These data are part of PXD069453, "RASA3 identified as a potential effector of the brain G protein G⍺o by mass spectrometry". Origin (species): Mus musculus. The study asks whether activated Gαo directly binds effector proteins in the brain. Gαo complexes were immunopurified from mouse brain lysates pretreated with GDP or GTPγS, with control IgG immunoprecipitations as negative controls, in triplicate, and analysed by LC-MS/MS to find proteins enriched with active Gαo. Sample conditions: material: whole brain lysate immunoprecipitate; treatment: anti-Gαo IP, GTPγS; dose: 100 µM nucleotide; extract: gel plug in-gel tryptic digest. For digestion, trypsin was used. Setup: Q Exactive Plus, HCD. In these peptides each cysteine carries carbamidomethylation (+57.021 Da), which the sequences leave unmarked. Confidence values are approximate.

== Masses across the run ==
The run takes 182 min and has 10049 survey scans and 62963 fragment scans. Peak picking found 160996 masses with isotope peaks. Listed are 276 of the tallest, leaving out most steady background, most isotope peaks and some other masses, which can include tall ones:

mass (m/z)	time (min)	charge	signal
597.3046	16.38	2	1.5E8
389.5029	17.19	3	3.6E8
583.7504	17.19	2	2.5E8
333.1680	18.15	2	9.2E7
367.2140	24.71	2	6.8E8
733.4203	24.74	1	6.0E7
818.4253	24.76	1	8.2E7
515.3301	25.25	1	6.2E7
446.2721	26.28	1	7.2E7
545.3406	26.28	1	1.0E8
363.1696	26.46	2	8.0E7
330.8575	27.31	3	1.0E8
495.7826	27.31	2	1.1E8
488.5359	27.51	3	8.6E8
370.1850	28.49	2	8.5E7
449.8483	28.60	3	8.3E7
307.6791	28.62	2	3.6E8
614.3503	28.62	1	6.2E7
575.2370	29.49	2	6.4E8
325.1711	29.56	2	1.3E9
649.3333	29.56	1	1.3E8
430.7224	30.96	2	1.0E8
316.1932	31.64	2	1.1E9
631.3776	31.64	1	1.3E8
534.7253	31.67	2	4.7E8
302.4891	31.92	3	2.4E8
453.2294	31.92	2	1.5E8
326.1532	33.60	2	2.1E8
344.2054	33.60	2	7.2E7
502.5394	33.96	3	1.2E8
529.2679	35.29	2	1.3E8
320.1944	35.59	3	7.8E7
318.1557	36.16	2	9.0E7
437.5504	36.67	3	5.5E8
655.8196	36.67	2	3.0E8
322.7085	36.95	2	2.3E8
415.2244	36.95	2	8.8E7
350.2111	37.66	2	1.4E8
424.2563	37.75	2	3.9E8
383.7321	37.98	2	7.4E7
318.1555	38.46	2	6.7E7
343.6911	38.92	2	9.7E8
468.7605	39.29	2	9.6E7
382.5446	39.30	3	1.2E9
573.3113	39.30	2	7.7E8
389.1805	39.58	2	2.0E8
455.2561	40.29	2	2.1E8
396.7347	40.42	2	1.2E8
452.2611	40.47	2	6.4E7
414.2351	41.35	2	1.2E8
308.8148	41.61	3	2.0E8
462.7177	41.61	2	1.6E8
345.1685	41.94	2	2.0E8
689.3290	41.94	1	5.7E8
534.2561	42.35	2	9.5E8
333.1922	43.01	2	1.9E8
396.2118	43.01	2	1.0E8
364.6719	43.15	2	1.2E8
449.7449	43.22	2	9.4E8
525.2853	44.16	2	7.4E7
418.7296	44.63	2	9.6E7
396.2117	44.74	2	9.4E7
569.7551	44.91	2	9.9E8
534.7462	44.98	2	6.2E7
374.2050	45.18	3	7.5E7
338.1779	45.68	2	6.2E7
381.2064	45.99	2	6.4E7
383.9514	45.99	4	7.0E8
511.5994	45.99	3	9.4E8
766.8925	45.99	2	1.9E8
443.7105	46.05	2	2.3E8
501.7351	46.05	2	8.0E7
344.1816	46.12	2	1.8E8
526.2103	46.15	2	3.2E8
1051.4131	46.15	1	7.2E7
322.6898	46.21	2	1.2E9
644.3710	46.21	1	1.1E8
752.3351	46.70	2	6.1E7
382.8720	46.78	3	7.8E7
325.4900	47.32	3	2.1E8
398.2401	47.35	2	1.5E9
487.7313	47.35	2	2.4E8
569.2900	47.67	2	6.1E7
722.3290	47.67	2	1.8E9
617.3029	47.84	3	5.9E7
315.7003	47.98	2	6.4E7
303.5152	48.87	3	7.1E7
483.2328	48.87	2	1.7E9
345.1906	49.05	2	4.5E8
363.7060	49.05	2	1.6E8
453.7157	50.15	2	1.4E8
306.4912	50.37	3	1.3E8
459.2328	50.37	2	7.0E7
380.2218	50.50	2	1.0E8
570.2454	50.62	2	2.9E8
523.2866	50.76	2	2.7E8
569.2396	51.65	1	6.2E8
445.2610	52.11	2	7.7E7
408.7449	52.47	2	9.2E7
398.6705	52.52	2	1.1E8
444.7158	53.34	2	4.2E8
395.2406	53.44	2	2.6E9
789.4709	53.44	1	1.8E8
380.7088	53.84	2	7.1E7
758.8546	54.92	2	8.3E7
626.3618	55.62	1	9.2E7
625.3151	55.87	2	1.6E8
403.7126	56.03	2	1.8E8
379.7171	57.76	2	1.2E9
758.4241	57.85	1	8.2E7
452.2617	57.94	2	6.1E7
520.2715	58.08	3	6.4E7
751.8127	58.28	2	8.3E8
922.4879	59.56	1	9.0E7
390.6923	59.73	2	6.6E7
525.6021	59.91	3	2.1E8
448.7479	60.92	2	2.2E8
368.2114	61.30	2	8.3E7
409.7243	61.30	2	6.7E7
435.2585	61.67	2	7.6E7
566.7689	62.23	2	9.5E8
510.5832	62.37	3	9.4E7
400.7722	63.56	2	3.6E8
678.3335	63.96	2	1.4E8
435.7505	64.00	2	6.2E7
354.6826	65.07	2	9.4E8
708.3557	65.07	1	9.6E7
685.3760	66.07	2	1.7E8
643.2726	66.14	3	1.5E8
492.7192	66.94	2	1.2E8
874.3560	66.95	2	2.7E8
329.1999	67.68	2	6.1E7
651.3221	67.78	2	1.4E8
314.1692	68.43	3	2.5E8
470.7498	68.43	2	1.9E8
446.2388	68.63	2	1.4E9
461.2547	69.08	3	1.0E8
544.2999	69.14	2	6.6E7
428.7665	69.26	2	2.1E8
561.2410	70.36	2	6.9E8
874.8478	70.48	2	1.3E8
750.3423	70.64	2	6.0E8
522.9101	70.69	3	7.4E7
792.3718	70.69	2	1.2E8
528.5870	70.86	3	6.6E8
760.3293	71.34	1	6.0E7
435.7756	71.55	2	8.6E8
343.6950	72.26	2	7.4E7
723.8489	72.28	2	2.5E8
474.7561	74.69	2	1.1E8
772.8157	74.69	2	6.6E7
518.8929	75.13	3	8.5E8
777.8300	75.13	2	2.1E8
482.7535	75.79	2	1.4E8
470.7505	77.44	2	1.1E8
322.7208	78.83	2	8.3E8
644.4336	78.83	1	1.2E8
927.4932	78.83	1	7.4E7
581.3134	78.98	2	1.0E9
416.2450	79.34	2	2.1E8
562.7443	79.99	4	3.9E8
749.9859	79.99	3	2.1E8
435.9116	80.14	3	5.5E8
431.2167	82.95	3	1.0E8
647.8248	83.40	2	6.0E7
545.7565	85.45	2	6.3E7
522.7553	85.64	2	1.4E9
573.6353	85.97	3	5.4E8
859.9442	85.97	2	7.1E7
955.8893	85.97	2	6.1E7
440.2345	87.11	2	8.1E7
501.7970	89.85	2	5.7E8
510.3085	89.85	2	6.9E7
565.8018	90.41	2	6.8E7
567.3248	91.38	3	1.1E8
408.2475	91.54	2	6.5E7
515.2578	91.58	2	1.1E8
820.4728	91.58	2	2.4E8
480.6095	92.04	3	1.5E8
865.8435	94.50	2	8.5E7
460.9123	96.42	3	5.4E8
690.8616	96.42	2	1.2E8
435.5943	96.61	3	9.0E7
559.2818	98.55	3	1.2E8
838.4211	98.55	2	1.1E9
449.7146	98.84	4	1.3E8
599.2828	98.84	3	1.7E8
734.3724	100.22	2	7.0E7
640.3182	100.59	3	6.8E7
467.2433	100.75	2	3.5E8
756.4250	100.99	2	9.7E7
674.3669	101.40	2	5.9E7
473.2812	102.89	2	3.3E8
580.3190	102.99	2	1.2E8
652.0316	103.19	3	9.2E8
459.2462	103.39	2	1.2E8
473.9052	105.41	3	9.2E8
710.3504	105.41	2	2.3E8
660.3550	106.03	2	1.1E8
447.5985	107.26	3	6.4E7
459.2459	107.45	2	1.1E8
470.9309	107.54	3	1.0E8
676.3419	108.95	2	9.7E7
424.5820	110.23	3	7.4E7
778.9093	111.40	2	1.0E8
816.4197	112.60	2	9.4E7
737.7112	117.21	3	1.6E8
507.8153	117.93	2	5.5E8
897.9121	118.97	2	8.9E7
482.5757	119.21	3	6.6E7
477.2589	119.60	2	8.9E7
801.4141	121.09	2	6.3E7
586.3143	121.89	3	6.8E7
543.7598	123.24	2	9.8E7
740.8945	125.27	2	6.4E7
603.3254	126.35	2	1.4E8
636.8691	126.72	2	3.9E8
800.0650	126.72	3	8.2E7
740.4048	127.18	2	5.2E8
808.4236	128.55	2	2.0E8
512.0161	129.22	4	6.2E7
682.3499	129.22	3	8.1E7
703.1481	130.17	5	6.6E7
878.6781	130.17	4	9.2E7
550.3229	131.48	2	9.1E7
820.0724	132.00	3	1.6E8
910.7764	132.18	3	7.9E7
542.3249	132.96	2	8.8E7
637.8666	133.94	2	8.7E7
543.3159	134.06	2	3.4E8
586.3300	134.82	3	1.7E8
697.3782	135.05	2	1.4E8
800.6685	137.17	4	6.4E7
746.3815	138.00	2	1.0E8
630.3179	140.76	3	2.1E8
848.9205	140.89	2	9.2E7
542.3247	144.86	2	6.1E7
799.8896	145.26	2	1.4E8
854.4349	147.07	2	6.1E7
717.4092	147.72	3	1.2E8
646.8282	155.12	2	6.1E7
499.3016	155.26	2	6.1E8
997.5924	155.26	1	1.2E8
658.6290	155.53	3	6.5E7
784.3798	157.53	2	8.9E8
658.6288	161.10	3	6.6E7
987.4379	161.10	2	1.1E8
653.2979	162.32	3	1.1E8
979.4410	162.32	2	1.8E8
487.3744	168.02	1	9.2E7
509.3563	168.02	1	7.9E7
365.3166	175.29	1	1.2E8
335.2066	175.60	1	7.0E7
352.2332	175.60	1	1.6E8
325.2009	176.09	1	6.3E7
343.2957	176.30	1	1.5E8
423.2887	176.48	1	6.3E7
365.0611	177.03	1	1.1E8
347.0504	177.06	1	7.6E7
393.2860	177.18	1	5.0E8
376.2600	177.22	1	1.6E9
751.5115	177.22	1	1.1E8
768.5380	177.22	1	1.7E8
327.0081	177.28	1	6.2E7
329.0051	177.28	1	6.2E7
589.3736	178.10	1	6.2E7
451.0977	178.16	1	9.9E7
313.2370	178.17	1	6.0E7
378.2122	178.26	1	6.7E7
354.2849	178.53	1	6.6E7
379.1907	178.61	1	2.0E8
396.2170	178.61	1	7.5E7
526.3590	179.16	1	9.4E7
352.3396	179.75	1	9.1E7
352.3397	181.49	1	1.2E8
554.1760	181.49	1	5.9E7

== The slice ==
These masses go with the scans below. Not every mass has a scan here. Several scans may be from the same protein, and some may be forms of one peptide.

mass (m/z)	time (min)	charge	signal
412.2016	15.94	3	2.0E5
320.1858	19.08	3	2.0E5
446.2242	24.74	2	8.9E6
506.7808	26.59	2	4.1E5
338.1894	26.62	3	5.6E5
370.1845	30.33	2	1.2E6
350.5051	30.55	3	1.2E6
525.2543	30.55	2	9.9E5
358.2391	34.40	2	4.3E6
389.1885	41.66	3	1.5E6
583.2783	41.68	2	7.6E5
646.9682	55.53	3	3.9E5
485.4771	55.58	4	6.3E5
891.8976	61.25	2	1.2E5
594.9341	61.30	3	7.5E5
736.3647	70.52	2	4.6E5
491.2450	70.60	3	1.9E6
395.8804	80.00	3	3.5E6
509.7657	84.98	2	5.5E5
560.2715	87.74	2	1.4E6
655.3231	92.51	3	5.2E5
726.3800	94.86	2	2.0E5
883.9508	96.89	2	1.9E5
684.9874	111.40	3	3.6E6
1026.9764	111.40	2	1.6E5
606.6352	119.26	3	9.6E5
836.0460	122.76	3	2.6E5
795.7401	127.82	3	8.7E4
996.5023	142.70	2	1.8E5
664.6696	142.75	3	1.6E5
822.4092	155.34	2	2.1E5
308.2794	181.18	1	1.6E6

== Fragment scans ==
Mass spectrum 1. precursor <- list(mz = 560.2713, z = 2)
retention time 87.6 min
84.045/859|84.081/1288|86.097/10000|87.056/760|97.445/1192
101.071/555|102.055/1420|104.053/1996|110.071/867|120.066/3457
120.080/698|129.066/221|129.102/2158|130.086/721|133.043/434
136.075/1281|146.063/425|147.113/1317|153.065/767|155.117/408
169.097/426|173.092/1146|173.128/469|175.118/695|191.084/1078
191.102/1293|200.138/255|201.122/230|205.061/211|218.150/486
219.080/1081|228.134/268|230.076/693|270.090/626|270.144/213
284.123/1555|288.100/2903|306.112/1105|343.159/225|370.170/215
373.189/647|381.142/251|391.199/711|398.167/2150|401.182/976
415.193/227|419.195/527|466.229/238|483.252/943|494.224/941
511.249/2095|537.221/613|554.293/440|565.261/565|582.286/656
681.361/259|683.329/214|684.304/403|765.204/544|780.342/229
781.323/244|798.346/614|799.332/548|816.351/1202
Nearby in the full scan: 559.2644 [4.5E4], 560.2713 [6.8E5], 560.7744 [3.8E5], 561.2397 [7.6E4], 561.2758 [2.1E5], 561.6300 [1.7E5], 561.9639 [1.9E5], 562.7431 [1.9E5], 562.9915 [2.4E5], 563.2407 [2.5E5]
Peak identities: 86.097 -> immonium L/I | 87.056 -> immonium N | 102.055 -> y1-H2O | 104.053 -> immonium M | 120.066 -> y1 | 169.097 -> PA internal | 173.092 -> y2-H2O | 173.128 -> SL-CO internal | 191.084 -> a2 | 191.102 -> y2 | 200.138 -> NL-CO internal | 201.122 -> SL internal | 219.080 -> b2 | 228.134 -> NL internal | 230.076 -> DN internal | 284.123 -> PAD internal | 288.100 -> b3-H2O | 306.112 -> b3 | 343.159 -> DNL internal | 391.199 -> a4 | 398.167 -> PADN internal | 401.182 -> b4-H2O | 419.195 -> b4 | 511.249 -> PADNL internal | 582.286 -> PADNLA internal | 683.329 -> y7-H2O | 684.304 -> b7-H2O | 798.346 -> b8-H2O | 799.332 -> b8-NH3 | 816.351 -> b8
Call: MSSLPADNLAT (prob. 99%)

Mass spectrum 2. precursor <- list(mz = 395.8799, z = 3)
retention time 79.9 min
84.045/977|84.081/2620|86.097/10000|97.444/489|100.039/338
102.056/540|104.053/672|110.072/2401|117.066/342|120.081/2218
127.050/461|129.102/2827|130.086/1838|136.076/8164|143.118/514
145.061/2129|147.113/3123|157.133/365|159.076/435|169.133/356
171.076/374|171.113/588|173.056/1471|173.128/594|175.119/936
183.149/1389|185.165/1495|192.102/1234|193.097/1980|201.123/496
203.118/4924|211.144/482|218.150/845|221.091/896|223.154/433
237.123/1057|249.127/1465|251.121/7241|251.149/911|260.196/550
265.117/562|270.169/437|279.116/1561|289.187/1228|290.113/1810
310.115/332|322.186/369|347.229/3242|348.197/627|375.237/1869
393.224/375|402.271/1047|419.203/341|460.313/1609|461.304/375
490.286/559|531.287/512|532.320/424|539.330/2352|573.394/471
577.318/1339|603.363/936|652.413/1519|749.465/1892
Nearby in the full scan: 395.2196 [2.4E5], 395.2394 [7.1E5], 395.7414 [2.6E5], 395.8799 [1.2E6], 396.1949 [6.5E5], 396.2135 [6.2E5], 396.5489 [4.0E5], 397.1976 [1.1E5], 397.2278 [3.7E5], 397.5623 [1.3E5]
Peak identities: -
Call: no confident match

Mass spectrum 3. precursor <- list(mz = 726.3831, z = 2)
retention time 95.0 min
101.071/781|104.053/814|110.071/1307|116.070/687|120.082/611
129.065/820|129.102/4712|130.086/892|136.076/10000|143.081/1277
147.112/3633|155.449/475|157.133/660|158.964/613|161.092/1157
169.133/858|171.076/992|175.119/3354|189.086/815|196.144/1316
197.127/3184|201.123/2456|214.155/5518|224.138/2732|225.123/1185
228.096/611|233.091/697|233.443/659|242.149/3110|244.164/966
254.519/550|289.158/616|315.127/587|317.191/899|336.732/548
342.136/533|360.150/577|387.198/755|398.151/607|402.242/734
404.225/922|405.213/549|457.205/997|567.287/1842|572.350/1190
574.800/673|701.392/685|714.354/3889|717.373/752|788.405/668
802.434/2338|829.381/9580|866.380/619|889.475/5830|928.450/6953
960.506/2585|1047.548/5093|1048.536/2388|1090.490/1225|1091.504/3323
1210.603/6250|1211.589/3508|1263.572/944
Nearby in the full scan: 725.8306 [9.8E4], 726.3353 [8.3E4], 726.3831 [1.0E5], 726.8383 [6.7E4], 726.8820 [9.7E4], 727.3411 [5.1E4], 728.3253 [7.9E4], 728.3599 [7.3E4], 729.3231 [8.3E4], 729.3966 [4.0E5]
Peak identities: 101.071 -> a1 | 136.076 -> immonium Y | 161.092 -> ST-CO internal | 171.076 -> ST-H2O internal | 175.119 -> y1 | 189.086 -> ST internal | 214.155 -> a2 | 224.138 -> b2-H2O | 225.123 -> b2-NH3 | 242.149 -> b2 | 289.158 -> y2 | 387.198 -> b3-H2O | 402.242 -> y3 | 405.213 -> b3 | 572.350 -> y5 | 701.392 -> y6 | 717.373 -> p-H2O^2+ | 802.434 -> y7 | 889.475 -> y8 | 960.506 -> y9 | 1047.548 -> y10 | 1210.603 -> y11
Call: QLYSASTEGLLNR (prob. 90%)

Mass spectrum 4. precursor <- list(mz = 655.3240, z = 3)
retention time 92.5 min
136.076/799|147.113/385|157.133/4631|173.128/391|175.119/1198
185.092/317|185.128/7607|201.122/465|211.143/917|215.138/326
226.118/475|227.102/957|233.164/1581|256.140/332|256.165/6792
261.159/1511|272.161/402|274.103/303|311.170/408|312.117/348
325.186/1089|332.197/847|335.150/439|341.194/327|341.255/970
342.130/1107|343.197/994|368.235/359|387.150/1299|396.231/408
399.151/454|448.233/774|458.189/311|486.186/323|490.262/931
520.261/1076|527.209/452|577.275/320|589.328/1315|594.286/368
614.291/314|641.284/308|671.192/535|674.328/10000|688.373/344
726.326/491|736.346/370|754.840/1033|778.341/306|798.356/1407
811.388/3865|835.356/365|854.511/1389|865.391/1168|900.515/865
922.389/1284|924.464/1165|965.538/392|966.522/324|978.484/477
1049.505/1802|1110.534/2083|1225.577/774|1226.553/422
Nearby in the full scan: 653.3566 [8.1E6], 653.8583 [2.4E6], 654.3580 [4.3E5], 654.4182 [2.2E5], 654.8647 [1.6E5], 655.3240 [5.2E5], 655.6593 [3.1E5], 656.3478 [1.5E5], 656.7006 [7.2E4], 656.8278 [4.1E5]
Peak identities: 157.133 -> a2 | 173.128 -> IS-CO internal | 175.119 -> y1 | 185.128 -> b2 | 201.122 -> IS internal | 227.102 -> PE internal | 256.165 -> b3 | 272.161 -> AIS internal | 335.150 -> y2 | 342.130 -> PED internal | 343.197 -> AAIS internal | 399.151 -> GPED internal | 448.233 -> y3 | 577.275 -> y4 | 674.328 -> y5 | 726.326 -> y12^2+ | 754.840 -> y13^2+ | 798.356 -> y14^2+ | 811.388 -> y6 | 924.464 -> y7 | 1110.534 -> y9
Call: LAAISGPEDGEIHPEICR (prob. 99%)

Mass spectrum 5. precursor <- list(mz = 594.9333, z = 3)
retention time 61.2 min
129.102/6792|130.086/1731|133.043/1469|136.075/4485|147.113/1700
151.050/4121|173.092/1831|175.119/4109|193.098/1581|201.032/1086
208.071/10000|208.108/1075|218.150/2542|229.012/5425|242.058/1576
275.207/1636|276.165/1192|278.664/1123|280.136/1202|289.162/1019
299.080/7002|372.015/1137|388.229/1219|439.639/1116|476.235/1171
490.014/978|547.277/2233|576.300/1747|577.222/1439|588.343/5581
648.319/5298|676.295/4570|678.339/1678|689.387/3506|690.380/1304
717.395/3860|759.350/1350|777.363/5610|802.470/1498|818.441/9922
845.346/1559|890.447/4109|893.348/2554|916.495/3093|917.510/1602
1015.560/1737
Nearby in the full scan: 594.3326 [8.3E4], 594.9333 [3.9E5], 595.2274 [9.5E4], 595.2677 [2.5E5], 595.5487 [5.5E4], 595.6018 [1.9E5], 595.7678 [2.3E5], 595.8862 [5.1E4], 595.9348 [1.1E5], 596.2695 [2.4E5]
Peak identities: 129.102 -> y1-H2O | 130.086 -> y1-NH3 | 133.043 -> immonium C(cam) | 147.113 -> y1 | 218.150 -> y2 | 476.235 -> y4 | 547.277 -> y5 | 648.319 -> y6 | 676.295 -> b6 | 759.350 -> y7-H2O | 777.363 -> y7 | 890.447 -> y8 | 893.348 -> b8
Call: KM(+15.99)EDGVGCLETAEEAK (prob. 99%)

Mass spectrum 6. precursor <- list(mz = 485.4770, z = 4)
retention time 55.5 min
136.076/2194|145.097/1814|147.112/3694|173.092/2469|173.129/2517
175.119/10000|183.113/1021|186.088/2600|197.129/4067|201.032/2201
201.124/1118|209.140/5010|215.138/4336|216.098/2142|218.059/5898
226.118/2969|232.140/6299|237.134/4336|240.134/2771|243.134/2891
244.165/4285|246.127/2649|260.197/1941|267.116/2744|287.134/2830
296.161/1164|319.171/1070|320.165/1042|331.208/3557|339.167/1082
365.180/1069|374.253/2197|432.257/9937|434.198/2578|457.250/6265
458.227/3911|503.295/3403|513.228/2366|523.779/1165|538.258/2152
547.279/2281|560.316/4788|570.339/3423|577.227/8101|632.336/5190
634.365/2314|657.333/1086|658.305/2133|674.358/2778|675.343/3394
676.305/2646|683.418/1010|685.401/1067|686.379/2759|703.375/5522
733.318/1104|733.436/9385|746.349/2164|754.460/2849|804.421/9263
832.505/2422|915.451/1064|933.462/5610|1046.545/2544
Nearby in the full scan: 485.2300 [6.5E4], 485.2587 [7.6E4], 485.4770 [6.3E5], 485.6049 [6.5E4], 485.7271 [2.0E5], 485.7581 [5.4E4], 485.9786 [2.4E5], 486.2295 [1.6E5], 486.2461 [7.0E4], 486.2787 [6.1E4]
Compared with scan 5, this peptide measures about 156.10 Da heavier. Recurring here: that scan's b6. Moved by the same mass: scan 5's y2 to 374.253 (y3 here), y4 to 632.336 (y5 here), y5 to 703.375 (y6 here), y6 to 804.421 (y7 here), y7 to 933.462 (y8 here).
Peak identities: 175.119 -> y1 | 374.253 -> y3 | 458.227 -> y8-H2O^2+ | 503.295 -> y4 | 513.228 -> b5-CH4SO | 523.779 -> y9^2+ | 577.227 -> b5 | 632.336 -> y5 | 676.305 -> b6 | 703.375 -> y6 | 733.318 -> b7 | 804.421 -> y7 | 915.451 -> y8-H2O | 933.462 -> y8 | 1046.545 -> y9
Call: KM(+15.99)EDGVGCLETAEEAKR (prob. 99%)

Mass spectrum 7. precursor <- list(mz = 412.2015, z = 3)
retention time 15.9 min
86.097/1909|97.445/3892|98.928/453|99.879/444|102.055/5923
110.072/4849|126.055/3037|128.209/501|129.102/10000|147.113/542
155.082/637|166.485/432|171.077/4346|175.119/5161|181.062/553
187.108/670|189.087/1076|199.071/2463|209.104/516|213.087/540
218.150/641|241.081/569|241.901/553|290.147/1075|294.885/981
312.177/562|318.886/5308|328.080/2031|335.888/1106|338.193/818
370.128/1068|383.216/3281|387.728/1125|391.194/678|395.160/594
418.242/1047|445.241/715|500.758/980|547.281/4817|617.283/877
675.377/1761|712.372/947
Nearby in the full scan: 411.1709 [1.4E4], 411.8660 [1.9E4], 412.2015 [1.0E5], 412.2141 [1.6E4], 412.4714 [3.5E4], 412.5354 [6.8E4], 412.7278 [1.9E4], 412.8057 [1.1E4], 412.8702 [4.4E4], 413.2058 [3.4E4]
Peak identities: 102.055 -> a1 | 175.119 -> y1 | 189.087 -> a2 | 199.071 -> b2-H2O | 290.147 -> y2 | 338.193 -> y5^2+ | 387.728 -> y6^2+ | 418.242 -> y3 | 445.241 -> y7^2+ | 500.758 -> y8-H2O^2+ | 547.281 -> y4 | 675.377 -> y5
Call: ESEDVKEKDR (prob. 99%)

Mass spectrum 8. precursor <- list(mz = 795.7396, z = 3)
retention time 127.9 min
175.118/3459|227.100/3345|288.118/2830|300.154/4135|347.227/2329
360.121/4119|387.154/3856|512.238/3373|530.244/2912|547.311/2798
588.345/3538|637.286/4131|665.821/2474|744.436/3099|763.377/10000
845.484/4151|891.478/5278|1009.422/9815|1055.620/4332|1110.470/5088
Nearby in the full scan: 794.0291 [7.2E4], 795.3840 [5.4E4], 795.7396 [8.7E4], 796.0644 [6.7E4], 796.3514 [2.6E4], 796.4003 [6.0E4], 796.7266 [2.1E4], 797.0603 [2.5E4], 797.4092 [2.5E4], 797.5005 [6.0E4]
Peak identities: 175.118 -> y1 | 288.118 -> SEA internal | 360.121 -> PM(+15.99)D internal | 512.238 -> b5-H2O | 530.244 -> b5 | 588.345 -> y6 | 744.436 -> y8 | 845.484 -> y9 | 1055.620 -> y11
Call: ELSEALPETPM(+15.99)DPITGVGVVASR selected as M+1 (prob. 75%) / ELSEALPETP(+15.99)MDPITGVGVVASR selected as M+1 (prob. 5%) / ELSEALP(+15.99)ETPMDPITGVGVVASR selected as M+1 (prob. 5%)
The site of the modification is ambiguous.

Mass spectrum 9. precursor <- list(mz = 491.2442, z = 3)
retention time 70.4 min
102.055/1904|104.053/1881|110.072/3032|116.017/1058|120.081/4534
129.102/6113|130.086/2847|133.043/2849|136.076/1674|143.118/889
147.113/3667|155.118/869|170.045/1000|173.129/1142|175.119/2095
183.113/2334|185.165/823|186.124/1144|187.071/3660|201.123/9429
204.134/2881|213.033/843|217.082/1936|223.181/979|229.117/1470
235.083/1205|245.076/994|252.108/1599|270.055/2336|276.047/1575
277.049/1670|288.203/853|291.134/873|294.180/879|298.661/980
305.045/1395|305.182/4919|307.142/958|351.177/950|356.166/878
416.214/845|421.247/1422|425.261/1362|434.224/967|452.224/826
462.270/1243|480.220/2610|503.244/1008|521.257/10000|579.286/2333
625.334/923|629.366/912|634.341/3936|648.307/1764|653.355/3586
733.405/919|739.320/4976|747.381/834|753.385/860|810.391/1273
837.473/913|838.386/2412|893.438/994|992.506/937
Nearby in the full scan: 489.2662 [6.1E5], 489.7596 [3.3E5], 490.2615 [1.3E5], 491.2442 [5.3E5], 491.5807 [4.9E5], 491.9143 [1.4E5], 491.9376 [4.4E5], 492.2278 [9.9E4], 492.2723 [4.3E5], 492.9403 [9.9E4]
Peak identities: 102.055 -> immonium E | 110.072 -> immonium H | 129.102 -> y1-H2O | 130.086 -> y1-NH3 | 133.043 -> immonium C(cam) | 147.113 -> y1 | 186.124 -> y2-H2O | 201.123 -> a2 | 204.134 -> y2 | 217.082 -> SE internal | 229.117 -> b2 | 252.108 -> NH internal | 305.182 -> y3 | 351.177 -> NHV internal | 416.214 -> y4-H2O | 434.224 -> y4 | 452.224 -> a4 | 480.220 -> b4 | 503.244 -> y5-H2O | 521.257 -> y5 | 579.286 -> b5 | 634.341 -> y6 | 733.405 -> y7 | 739.320 -> b6 | 810.391 -> a7 | 838.386 -> b7 | 893.438 -> y8 | 992.506 -> y9
Call: DLNHVCVISETGK (prob. 99%)

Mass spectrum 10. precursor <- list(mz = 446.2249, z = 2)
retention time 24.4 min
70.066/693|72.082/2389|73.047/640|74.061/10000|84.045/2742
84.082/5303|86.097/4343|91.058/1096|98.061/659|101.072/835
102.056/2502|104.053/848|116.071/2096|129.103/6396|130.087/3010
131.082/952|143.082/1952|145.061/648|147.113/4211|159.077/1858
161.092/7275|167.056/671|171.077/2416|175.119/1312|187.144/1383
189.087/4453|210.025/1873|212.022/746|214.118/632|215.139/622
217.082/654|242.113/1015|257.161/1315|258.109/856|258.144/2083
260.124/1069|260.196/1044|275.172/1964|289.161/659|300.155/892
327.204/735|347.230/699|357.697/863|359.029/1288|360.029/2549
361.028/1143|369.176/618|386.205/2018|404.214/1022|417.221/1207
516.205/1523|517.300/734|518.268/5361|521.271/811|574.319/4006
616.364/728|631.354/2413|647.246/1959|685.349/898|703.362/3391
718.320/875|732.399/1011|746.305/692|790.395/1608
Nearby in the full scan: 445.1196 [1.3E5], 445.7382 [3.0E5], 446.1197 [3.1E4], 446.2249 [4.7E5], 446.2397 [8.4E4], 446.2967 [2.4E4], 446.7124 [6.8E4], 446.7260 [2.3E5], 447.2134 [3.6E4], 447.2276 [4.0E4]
Peak identities: 74.061 -> a1 | 84.045 -> immonium E-H2O | 84.082 -> immonium K-NH3 | 86.097 -> immonium L/I | 101.072 -> immonium Q | 102.056 -> immonium E | 129.103 -> y1-H2O | 130.087 -> y1-NH3 | 147.113 -> y1 | 161.092 -> a2 | 171.077 -> b2-H2O | 189.087 -> b2 | 217.082 -> SE internal | 257.161 -> y2-H2O | 258.109 -> EQ internal | 258.144 -> y2-NH3 | 275.172 -> y2 | 300.155 -> EGL internal | 386.205 -> y3-H2O | 404.214 -> y3 | 517.300 -> y4 | 574.319 -> y5 | 685.349 -> y6-H2O | 703.362 -> y6 | 790.395 -> y7
Call: TSEGLEQK (prob. 99%)
Looks chimeric with: TGTLTQNR/2 at m/z 445.74, with 159.077 -> b2 | 175.119 -> y1 | 260.124 -> b3 | 289.161 -> y2 | 417.221 -> y3 | 518.268 -> y4 | 631.354 -> y5 | 732.399 -> y6

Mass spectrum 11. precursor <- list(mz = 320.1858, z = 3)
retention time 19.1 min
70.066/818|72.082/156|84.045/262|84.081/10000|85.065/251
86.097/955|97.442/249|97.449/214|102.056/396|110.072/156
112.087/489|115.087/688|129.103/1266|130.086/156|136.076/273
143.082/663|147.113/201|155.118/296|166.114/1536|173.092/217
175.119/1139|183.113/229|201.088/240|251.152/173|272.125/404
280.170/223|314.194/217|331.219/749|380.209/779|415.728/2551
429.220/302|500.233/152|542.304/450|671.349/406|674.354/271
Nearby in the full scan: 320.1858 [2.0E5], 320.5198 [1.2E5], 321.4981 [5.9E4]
Peak identities: 84.045 -> immonium E-H2O | 84.081 -> immonium K-NH3 | 86.097 -> immonium L/I | 102.056 -> immonium E | 112.087 -> immonium R-NH3 | 166.114 -> y2^2+ | 175.119 -> y1 | 183.113 -> b2-NH3 | 272.125 -> AAE internal | 280.170 -> y4^2+ | 314.194 -> y2-NH3 | 331.219 -> y2 | 380.209 -> y6^2+ | 415.728 -> y7^2+ | 429.220 -> y3-NH3 | 542.304 -> y4-NH3 | 671.349 -> y5-NH3
Call: KAAELDRR (prob. 99%)

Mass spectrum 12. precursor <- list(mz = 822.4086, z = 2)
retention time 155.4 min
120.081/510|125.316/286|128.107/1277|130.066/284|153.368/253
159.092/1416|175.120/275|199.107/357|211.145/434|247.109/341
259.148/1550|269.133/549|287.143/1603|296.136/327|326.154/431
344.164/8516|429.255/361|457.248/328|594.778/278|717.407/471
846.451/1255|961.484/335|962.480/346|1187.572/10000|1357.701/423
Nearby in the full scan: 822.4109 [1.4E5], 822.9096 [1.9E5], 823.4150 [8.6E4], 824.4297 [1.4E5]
Peak identities: 175.120 -> y1 | 211.145 -> IP internal | 259.148 -> a2 | 269.133 -> b2-H2O | 287.143 -> b2 | 326.154 -> b3-H2O | 344.164 -> b3 | 429.255 -> a4 | 457.248 -> b4 | 717.407 -> y6 | 846.451 -> y7 | 961.484 -> y8 | 962.480 -> y8 isotope | 1187.572 -> y10
Call: (+26.02)-IM(+15.99)GIPEDEQMGLLR (prob. 85%)

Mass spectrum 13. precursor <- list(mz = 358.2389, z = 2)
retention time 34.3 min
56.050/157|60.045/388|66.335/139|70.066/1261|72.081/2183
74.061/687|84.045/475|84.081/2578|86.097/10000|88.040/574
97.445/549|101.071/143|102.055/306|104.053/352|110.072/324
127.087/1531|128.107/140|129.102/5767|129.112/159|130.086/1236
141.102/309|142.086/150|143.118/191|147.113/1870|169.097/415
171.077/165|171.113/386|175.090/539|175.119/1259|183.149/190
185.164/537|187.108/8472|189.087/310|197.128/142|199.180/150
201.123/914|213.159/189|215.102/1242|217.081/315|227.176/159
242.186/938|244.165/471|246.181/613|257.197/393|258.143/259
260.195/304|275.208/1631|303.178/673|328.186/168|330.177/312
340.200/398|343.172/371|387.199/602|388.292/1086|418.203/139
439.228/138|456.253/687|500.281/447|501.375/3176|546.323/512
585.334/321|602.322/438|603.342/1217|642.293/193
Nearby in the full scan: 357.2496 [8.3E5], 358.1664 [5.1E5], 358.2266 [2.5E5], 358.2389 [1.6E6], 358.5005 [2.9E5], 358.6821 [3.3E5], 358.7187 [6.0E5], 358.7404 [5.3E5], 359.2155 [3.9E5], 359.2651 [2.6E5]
Peak identities: -
Call: none found

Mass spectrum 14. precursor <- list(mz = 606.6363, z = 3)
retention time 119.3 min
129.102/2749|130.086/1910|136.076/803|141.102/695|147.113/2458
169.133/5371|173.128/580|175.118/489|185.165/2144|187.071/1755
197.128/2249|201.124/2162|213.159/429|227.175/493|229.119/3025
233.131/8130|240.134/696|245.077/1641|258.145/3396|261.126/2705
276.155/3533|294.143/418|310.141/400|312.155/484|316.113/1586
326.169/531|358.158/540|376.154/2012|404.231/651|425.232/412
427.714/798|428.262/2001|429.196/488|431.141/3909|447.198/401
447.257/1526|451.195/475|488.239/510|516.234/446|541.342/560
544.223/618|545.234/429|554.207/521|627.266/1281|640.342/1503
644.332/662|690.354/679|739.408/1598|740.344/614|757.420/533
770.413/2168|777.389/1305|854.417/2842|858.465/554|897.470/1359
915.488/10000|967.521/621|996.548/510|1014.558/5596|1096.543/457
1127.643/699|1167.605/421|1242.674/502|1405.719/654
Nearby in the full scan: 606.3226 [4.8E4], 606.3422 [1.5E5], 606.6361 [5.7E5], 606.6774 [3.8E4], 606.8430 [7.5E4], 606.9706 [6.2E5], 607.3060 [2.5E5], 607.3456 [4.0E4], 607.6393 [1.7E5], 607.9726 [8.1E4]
Peak identities: 129.102 -> y1-H2O | 130.086 -> y1-NH3 | 147.113 -> y1 | 185.165 -> IV-CO internal | 187.071 -> DA internal | 197.128 -> b2-CH4SO | 201.124 -> LD-CO internal | 213.159 -> IV internal | 229.119 -> LD internal | 233.131 -> a2 | 245.077 -> ED internal | 258.145 -> y2-H2O | 261.126 -> b2 | 276.155 -> y2 | 312.155 -> b3-CH4SO | 316.113 -> DAE internal | 358.158 -> EDI internal | 376.154 -> b3 | 428.262 -> GTLR internal | 429.196 -> LDAE internal | 431.141 -> DAED internal | 488.239 -> y4 | 627.266 -> b6-CH4SO | 644.332 -> y5 | 739.408 -> y6-H2O | 740.344 -> b7-CH4SO | 757.420 -> y6 | 858.465 -> y7 | 897.470 -> y8-H2O | 915.488 -> y8 | 996.548 -> y9-H2O | 1014.558 -> y9 | 1127.643 -> y10 | 1242.674 -> y11
Call: M(+15.99)LDAEDIVGTLRPDEK (prob. 99%)

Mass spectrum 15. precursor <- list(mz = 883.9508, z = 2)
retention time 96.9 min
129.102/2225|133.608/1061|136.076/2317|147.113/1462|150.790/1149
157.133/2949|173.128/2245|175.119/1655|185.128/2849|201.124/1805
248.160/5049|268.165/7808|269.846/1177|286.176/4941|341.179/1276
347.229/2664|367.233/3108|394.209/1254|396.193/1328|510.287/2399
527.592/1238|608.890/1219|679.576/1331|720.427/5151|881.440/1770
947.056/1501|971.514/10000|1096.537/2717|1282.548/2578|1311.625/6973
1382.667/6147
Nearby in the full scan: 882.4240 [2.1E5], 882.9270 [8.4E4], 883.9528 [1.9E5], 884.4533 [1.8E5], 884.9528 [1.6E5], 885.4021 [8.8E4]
Peak identities: 129.102 -> y1-H2O | 136.076 -> immonium Y | 147.113 -> y1 | 157.133 -> a2 | 173.128 -> TV-CO internal | 185.128 -> b2 | 201.124 -> TV internal | 248.160 -> y2 | 268.165 -> b3-H2O | 286.176 -> b3 | 347.229 -> y3 | 367.233 -> b4-H2O | 510.287 -> y4 | 720.427 -> y6 | 1096.537 -> y9 | 1311.625 -> y11 | 1382.667 -> y12
Call: AITVASQTN(+0.98)CPLYVTK (prob. 95%)

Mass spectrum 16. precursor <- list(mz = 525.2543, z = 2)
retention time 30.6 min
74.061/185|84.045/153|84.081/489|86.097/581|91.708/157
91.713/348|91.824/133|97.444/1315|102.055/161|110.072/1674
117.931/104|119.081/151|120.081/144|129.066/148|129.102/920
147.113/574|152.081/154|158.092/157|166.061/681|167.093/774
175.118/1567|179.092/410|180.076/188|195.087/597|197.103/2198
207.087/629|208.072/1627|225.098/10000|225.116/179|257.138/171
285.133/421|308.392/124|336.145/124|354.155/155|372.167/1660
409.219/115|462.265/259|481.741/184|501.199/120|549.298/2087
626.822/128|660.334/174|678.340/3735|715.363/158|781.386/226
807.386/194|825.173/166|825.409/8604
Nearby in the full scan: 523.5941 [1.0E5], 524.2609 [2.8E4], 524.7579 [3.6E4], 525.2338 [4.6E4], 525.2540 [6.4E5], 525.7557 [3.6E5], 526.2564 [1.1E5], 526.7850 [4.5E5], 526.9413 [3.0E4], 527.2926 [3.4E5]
Peak identities: 74.061 -> immonium T | 84.045 -> immonium E-H2O | 102.055 -> immonium E | 110.072 -> immonium H | 120.081 -> immonium F | 158.092 -> y1-NH3 | 175.118 -> y1 | 197.103 -> a2 | 207.087 -> b2-H2O | 225.098 -> b2 | 257.138 -> HF-CO internal | 285.133 -> HF internal | 354.155 -> b3-H2O | 372.167 -> b3 | 462.265 -> y4 | 481.741 -> y8^2+ | 549.298 -> y5 | 660.334 -> y6-H2O | 678.340 -> y6 | 825.409 -> y7
Call: SHFESSTVR (prob. 99%)

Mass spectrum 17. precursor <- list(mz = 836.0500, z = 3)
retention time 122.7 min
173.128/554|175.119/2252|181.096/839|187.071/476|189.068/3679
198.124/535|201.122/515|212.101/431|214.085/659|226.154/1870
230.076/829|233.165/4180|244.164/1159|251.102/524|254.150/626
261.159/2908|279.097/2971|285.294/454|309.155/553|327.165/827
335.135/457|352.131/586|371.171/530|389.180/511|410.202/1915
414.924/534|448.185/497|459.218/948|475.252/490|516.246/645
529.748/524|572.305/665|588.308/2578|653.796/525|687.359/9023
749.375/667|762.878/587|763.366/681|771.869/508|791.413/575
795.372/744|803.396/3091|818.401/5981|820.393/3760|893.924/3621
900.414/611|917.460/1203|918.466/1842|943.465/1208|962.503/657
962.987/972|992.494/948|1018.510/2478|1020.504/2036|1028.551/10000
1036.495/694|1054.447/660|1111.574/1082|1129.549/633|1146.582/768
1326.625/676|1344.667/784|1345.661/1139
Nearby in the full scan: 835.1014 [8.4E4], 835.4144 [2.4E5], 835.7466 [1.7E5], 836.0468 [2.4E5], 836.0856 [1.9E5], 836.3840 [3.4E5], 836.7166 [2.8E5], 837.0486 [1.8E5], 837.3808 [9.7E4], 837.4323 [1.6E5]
Peak identities: 175.119 -> y1 | 189.068 -> b2 | 254.150 -> GPV internal | 327.165 -> GTPA internal | 352.131 -> b3 | 588.308 -> y6 | 762.878 -> y15^2+ | 803.396 -> y9 | 820.393 -> y16^2+ | 893.924 -> y17^2+ | 943.465 -> y18^2+ | 1020.504 -> y20^2+ | 1028.551 -> y11 | 1111.574 -> y12-H3PO4
Call: GMYDGPVFDLTTT(+79.97)PKGGTPAGSTR (prob. 80%) / GMYDGPVFDLT(+79.97)TTPKGGTPAGSTR (prob. 10%) / GMYDGPVFDLTT(+79.97)TPKGGTPAGSTR (prob. 10%)
The site of the modification is ambiguous.

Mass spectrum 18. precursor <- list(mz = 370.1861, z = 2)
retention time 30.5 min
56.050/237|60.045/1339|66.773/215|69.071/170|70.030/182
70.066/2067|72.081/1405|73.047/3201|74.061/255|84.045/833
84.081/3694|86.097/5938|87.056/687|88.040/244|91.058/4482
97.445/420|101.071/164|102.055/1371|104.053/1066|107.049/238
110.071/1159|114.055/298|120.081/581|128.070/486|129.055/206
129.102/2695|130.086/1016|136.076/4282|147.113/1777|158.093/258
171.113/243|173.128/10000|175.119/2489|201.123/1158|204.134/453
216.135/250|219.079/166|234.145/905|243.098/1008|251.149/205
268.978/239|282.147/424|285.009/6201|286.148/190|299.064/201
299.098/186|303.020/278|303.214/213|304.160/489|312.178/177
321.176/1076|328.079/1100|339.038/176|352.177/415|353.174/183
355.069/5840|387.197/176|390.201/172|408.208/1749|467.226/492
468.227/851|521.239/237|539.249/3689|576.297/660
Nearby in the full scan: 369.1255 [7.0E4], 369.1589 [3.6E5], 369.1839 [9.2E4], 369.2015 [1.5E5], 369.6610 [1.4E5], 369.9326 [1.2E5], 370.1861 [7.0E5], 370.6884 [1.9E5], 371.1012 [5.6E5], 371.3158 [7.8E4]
Peak identities: 60.045 -> a1 | 84.081 -> immonium K-NH3 | 86.097 -> immonium L/I | 104.053 -> immonium M | 129.102 -> y1-H2O | 130.086 -> y1-NH3 | 147.113 -> y1 | 173.128 -> a2 | 201.123 -> b2 | 216.135 -> y2-H2O | 234.145 -> y2 | 321.176 -> y3 | 390.201 -> y4-H2O | 408.208 -> y4 | 521.239 -> y5-H2O | 539.249 -> y5
Call: SLMSSSK (prob. 99%)

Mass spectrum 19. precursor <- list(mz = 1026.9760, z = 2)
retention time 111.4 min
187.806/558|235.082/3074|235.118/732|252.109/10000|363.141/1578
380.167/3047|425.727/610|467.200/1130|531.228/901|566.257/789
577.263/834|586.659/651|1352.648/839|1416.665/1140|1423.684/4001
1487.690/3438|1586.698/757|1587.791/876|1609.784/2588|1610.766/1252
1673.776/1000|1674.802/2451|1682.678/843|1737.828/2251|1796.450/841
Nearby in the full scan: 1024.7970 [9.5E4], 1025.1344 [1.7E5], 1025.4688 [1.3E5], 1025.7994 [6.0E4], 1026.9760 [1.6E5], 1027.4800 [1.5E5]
Peak identities: 235.082 -> b2-NH3 | 252.109 -> b2 | 363.141 -> b3-NH3 | 380.167 -> b3 | 467.200 -> b4 | 566.257 -> b5 | 1352.648 -> y11-CH4SO | 1416.665 -> y11 | 1423.684 -> y12-CH4SO | 1487.690 -> y12 | 1609.784 -> y14-CH4SO | 1673.776 -> y14
Call: NHQSVAEYNIFEGM(+15.99)ELR (prob. 90%)

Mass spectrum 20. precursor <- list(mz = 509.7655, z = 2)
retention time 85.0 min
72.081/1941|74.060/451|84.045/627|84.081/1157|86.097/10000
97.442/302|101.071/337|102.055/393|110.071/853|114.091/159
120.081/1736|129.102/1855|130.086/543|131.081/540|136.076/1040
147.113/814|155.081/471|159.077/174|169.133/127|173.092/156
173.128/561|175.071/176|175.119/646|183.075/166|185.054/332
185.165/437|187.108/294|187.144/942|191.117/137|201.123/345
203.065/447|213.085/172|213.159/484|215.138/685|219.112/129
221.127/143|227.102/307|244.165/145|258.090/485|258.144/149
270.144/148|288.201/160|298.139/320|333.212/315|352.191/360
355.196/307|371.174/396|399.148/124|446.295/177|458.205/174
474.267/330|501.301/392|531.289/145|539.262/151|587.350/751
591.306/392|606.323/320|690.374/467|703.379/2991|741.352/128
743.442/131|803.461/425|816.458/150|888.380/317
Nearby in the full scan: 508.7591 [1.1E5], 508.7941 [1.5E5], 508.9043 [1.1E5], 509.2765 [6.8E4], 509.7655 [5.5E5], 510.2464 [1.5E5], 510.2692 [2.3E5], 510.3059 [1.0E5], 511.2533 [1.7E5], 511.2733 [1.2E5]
Peak identities: 72.081 -> immonium V | 84.081 -> immonium K-NH3 | 86.097 -> immonium L/I | 129.102 -> y1-H2O | 130.086 -> y1-NH3 | 147.113 -> y1 | 173.128 -> SI-CO internal | 175.071 -> a2 | 185.054 -> b2-H2O | 187.108 -> SV internal | 201.123 -> SI internal | 203.065 -> b2 | 215.138 -> y4-NH3^2+ | 258.090 -> PC internal | 298.139 -> b3-H2O | 333.212 -> y3 | 352.191 -> y6^2+ | 371.174 -> IPC internal | 446.295 -> y4 | 458.205 -> SIPC internal | 606.323 -> y5 | 703.379 -> y6 | 816.458 -> y7
Call: DSIPCLSVK (prob. 99%)

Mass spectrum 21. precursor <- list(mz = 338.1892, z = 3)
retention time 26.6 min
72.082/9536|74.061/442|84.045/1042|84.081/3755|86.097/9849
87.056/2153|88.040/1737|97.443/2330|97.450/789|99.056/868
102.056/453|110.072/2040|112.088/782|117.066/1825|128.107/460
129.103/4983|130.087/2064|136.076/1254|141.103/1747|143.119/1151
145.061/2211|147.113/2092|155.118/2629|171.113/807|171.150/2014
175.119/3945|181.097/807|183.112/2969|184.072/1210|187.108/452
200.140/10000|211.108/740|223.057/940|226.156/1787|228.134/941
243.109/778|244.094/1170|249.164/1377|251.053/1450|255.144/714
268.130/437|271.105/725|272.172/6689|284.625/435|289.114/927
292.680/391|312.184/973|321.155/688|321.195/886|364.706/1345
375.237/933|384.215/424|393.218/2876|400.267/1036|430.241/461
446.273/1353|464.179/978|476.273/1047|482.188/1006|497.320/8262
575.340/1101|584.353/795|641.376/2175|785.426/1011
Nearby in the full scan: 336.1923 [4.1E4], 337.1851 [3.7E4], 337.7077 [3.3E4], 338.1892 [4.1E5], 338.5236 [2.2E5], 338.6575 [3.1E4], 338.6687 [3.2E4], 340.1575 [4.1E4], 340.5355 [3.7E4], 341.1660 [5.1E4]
Peak identities: 84.081 -> immonium K-NH3 | 86.097 -> immonium L/I | 87.056 -> a1 | 112.088 -> immonium R-NH3 | 117.066 -> GS-CO internal | 143.119 -> LG-CO internal | 145.061 -> GS internal | 171.113 -> LG internal | 175.119 -> y1 | 200.140 -> a2 | 211.108 -> b2-NH3 | 226.156 -> PK internal | 228.134 -> b2 | 249.164 -> y4^2+ | 255.144 -> y2-NH3 | 268.130 -> b3-NH3 | 272.172 -> y2 | 289.114 -> GSGS internal | 292.680 -> y5^2+ | 312.184 -> y6-H2O^2+ | 364.706 -> y7^2+ | 384.215 -> y8-H2O^2+ | 393.218 -> y8^2+ | 400.267 -> y3 | 497.320 -> y4 | 584.353 -> y5 | 641.376 -> y6 | 785.426 -> y8
Call: NLGSGSPKPR (prob. 99%)

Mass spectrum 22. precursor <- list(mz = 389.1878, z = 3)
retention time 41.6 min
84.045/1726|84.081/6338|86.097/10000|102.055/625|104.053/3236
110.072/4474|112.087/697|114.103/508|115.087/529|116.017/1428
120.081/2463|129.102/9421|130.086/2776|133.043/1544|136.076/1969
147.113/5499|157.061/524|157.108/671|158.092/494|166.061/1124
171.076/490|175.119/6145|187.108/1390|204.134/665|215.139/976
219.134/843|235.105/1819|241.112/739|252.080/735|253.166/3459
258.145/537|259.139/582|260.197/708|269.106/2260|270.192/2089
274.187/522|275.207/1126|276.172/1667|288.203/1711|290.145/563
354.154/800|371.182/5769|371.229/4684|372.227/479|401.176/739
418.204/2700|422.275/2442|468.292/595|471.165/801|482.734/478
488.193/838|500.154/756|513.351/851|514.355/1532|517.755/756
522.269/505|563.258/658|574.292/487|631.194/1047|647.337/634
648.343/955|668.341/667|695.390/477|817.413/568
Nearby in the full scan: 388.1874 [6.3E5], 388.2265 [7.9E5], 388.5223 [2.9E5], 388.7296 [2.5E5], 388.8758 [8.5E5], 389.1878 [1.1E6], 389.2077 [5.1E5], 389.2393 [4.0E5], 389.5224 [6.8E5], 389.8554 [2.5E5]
Peak identities: 84.081 -> immonium K-NH3 | 86.097 -> immonium L/I | 104.053 -> immonium M | 110.072 -> immonium H | 120.081 -> immonium F | 129.102 -> y1-H2O | 130.086 -> y1-NH3 | 133.043 -> immonium C(cam) | 147.113 -> y1 | 241.112 -> a2 | 269.106 -> b2 | 275.207 -> y2 | 422.275 -> y3 | 471.165 -> b4 | 500.154 -> HSDC internal | 517.755 -> y8^2+ | 631.194 -> b5 | 695.390 -> y5
Call: MHSDCIFKK (prob. 99%)

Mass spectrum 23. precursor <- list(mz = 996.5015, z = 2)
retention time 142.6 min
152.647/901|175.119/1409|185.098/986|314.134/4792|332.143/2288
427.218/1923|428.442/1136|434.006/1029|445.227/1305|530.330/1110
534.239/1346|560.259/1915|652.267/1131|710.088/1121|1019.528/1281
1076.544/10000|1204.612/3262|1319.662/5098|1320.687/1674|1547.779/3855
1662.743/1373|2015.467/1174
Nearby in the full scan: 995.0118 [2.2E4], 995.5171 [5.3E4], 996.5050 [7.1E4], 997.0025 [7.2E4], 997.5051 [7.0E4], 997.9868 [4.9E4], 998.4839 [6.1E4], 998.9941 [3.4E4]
Peak identities: 175.119 -> y1 | 314.134 -> b3-H2O | 332.143 -> b3 | 427.218 -> b4-H2O | 445.227 -> b4 | 530.330 -> y4 | 560.259 -> b5 | 1019.528 -> y8 | 1076.544 -> y9 | 1204.612 -> y10 | 1319.662 -> y11 | 1547.779 -> y13
Call: (+42.01)-TSTLDLDKGCTVEELLR (prob. 99%)

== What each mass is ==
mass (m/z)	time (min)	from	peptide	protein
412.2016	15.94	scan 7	ESEDVKEKDR	Akap12
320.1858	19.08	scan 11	KAAELDRR	Scamp1
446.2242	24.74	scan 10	TSEGLEQK	Epb41l3
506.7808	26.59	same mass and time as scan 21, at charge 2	NLGSGSPKPR	Dpysl2
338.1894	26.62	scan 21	NLGSGSPKPR	Dpysl2
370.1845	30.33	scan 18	SLMSSSK	Ecpas
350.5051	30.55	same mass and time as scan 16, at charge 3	SHFESSTVR	Epb41l3
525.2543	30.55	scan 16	SHFESSTVR	Epb41l3
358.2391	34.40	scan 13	unlabelled	-
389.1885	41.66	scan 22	MHSDCIFKK	Adcyap1r1
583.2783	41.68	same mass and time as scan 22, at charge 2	MHSDCIFKK	Adcyap1r1
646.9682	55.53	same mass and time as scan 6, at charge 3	KM(+15.99)EDGVGCLETAEEAKR	Myh9
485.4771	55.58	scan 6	KM(+15.99)EDGVGCLETAEEAKR	Myh9
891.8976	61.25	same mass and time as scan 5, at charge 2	KM(+15.99)EDGVGCLETAEEAK	Myh9
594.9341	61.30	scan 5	KM(+15.99)EDGVGCLETAEEAK	Myh9
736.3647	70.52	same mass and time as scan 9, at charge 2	DLNHVCVISETGK	Hprt1
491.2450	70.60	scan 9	DLNHVCVISETGK	Hprt1
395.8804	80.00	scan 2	unlabelled	-
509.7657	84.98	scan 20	DSIPCLSVK	Stxbp5l
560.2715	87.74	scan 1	MSSLPADNLAT	Adcyap1r1
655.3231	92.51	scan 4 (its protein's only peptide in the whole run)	LAAISGPEDGEIHPEICR	Rgs7bp (rests on one peptide)
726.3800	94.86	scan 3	QLYSASTEGLLNR	Dpp10
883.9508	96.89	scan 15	AITVASQTN(+0.98)CPLYVTK	Dpysl3
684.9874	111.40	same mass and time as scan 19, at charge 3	NHQSVAEYNIFEGM(+15.99)ELR	Dpysl3
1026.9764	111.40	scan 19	NHQSVAEYNIFEGM(+15.99)ELR	Dpysl3
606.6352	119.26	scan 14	M(+15.99)LDAEDIVGTLRPDEK	a variant or close relative of Actn4
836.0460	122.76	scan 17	GMYDGPVFDLTTT(+79.97)PKGGTPAGSTR (site uncertain)	Dpysl3
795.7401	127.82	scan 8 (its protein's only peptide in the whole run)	ELSEALPETPM(+15.99)DPITGVGVVASR selected as M+1 (site uncertain)	Mvb12b (rests on one peptide)
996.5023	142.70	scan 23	(+42.01)-TSTLDLDKGCTVEELLR	Rasgrp2
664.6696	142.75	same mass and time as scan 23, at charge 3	(+42.01)-TSTLDLDKGCTVEELLR	Rasgrp2
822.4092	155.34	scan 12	(+26.02)-IM(+15.99)GIPEDEQMGLLR	Myh9
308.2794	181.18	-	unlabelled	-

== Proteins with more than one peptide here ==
- Scans 1 and 22: 2 peptides of Pituitary adenylate cyclase-activating polypeptide type I receptor (Adcyap1r1, P70205). These scans cover residues 21-29 and 486-496 of its 496 residues.
- Scans 5, 6 and 12: 3 peptides of Myosin-9 (Myh9, Q8VDD5). These scans cover residues 328-341 and 1372-1388 of its 1960 residues.
- Scans 10 and 16: 2 peptides of Band 4.1-like protein 3 (Epb41l3, Q9WV92). These scans cover residues 778-794 of its 929 residues.
- Scans 15, 17 and 19: 3 peptides of Dihydropyrimidinase-related protein 3 (Dpysl3, Q62188). These scans cover residues 239-254, 424-440 and 497-520 of its 570 residues.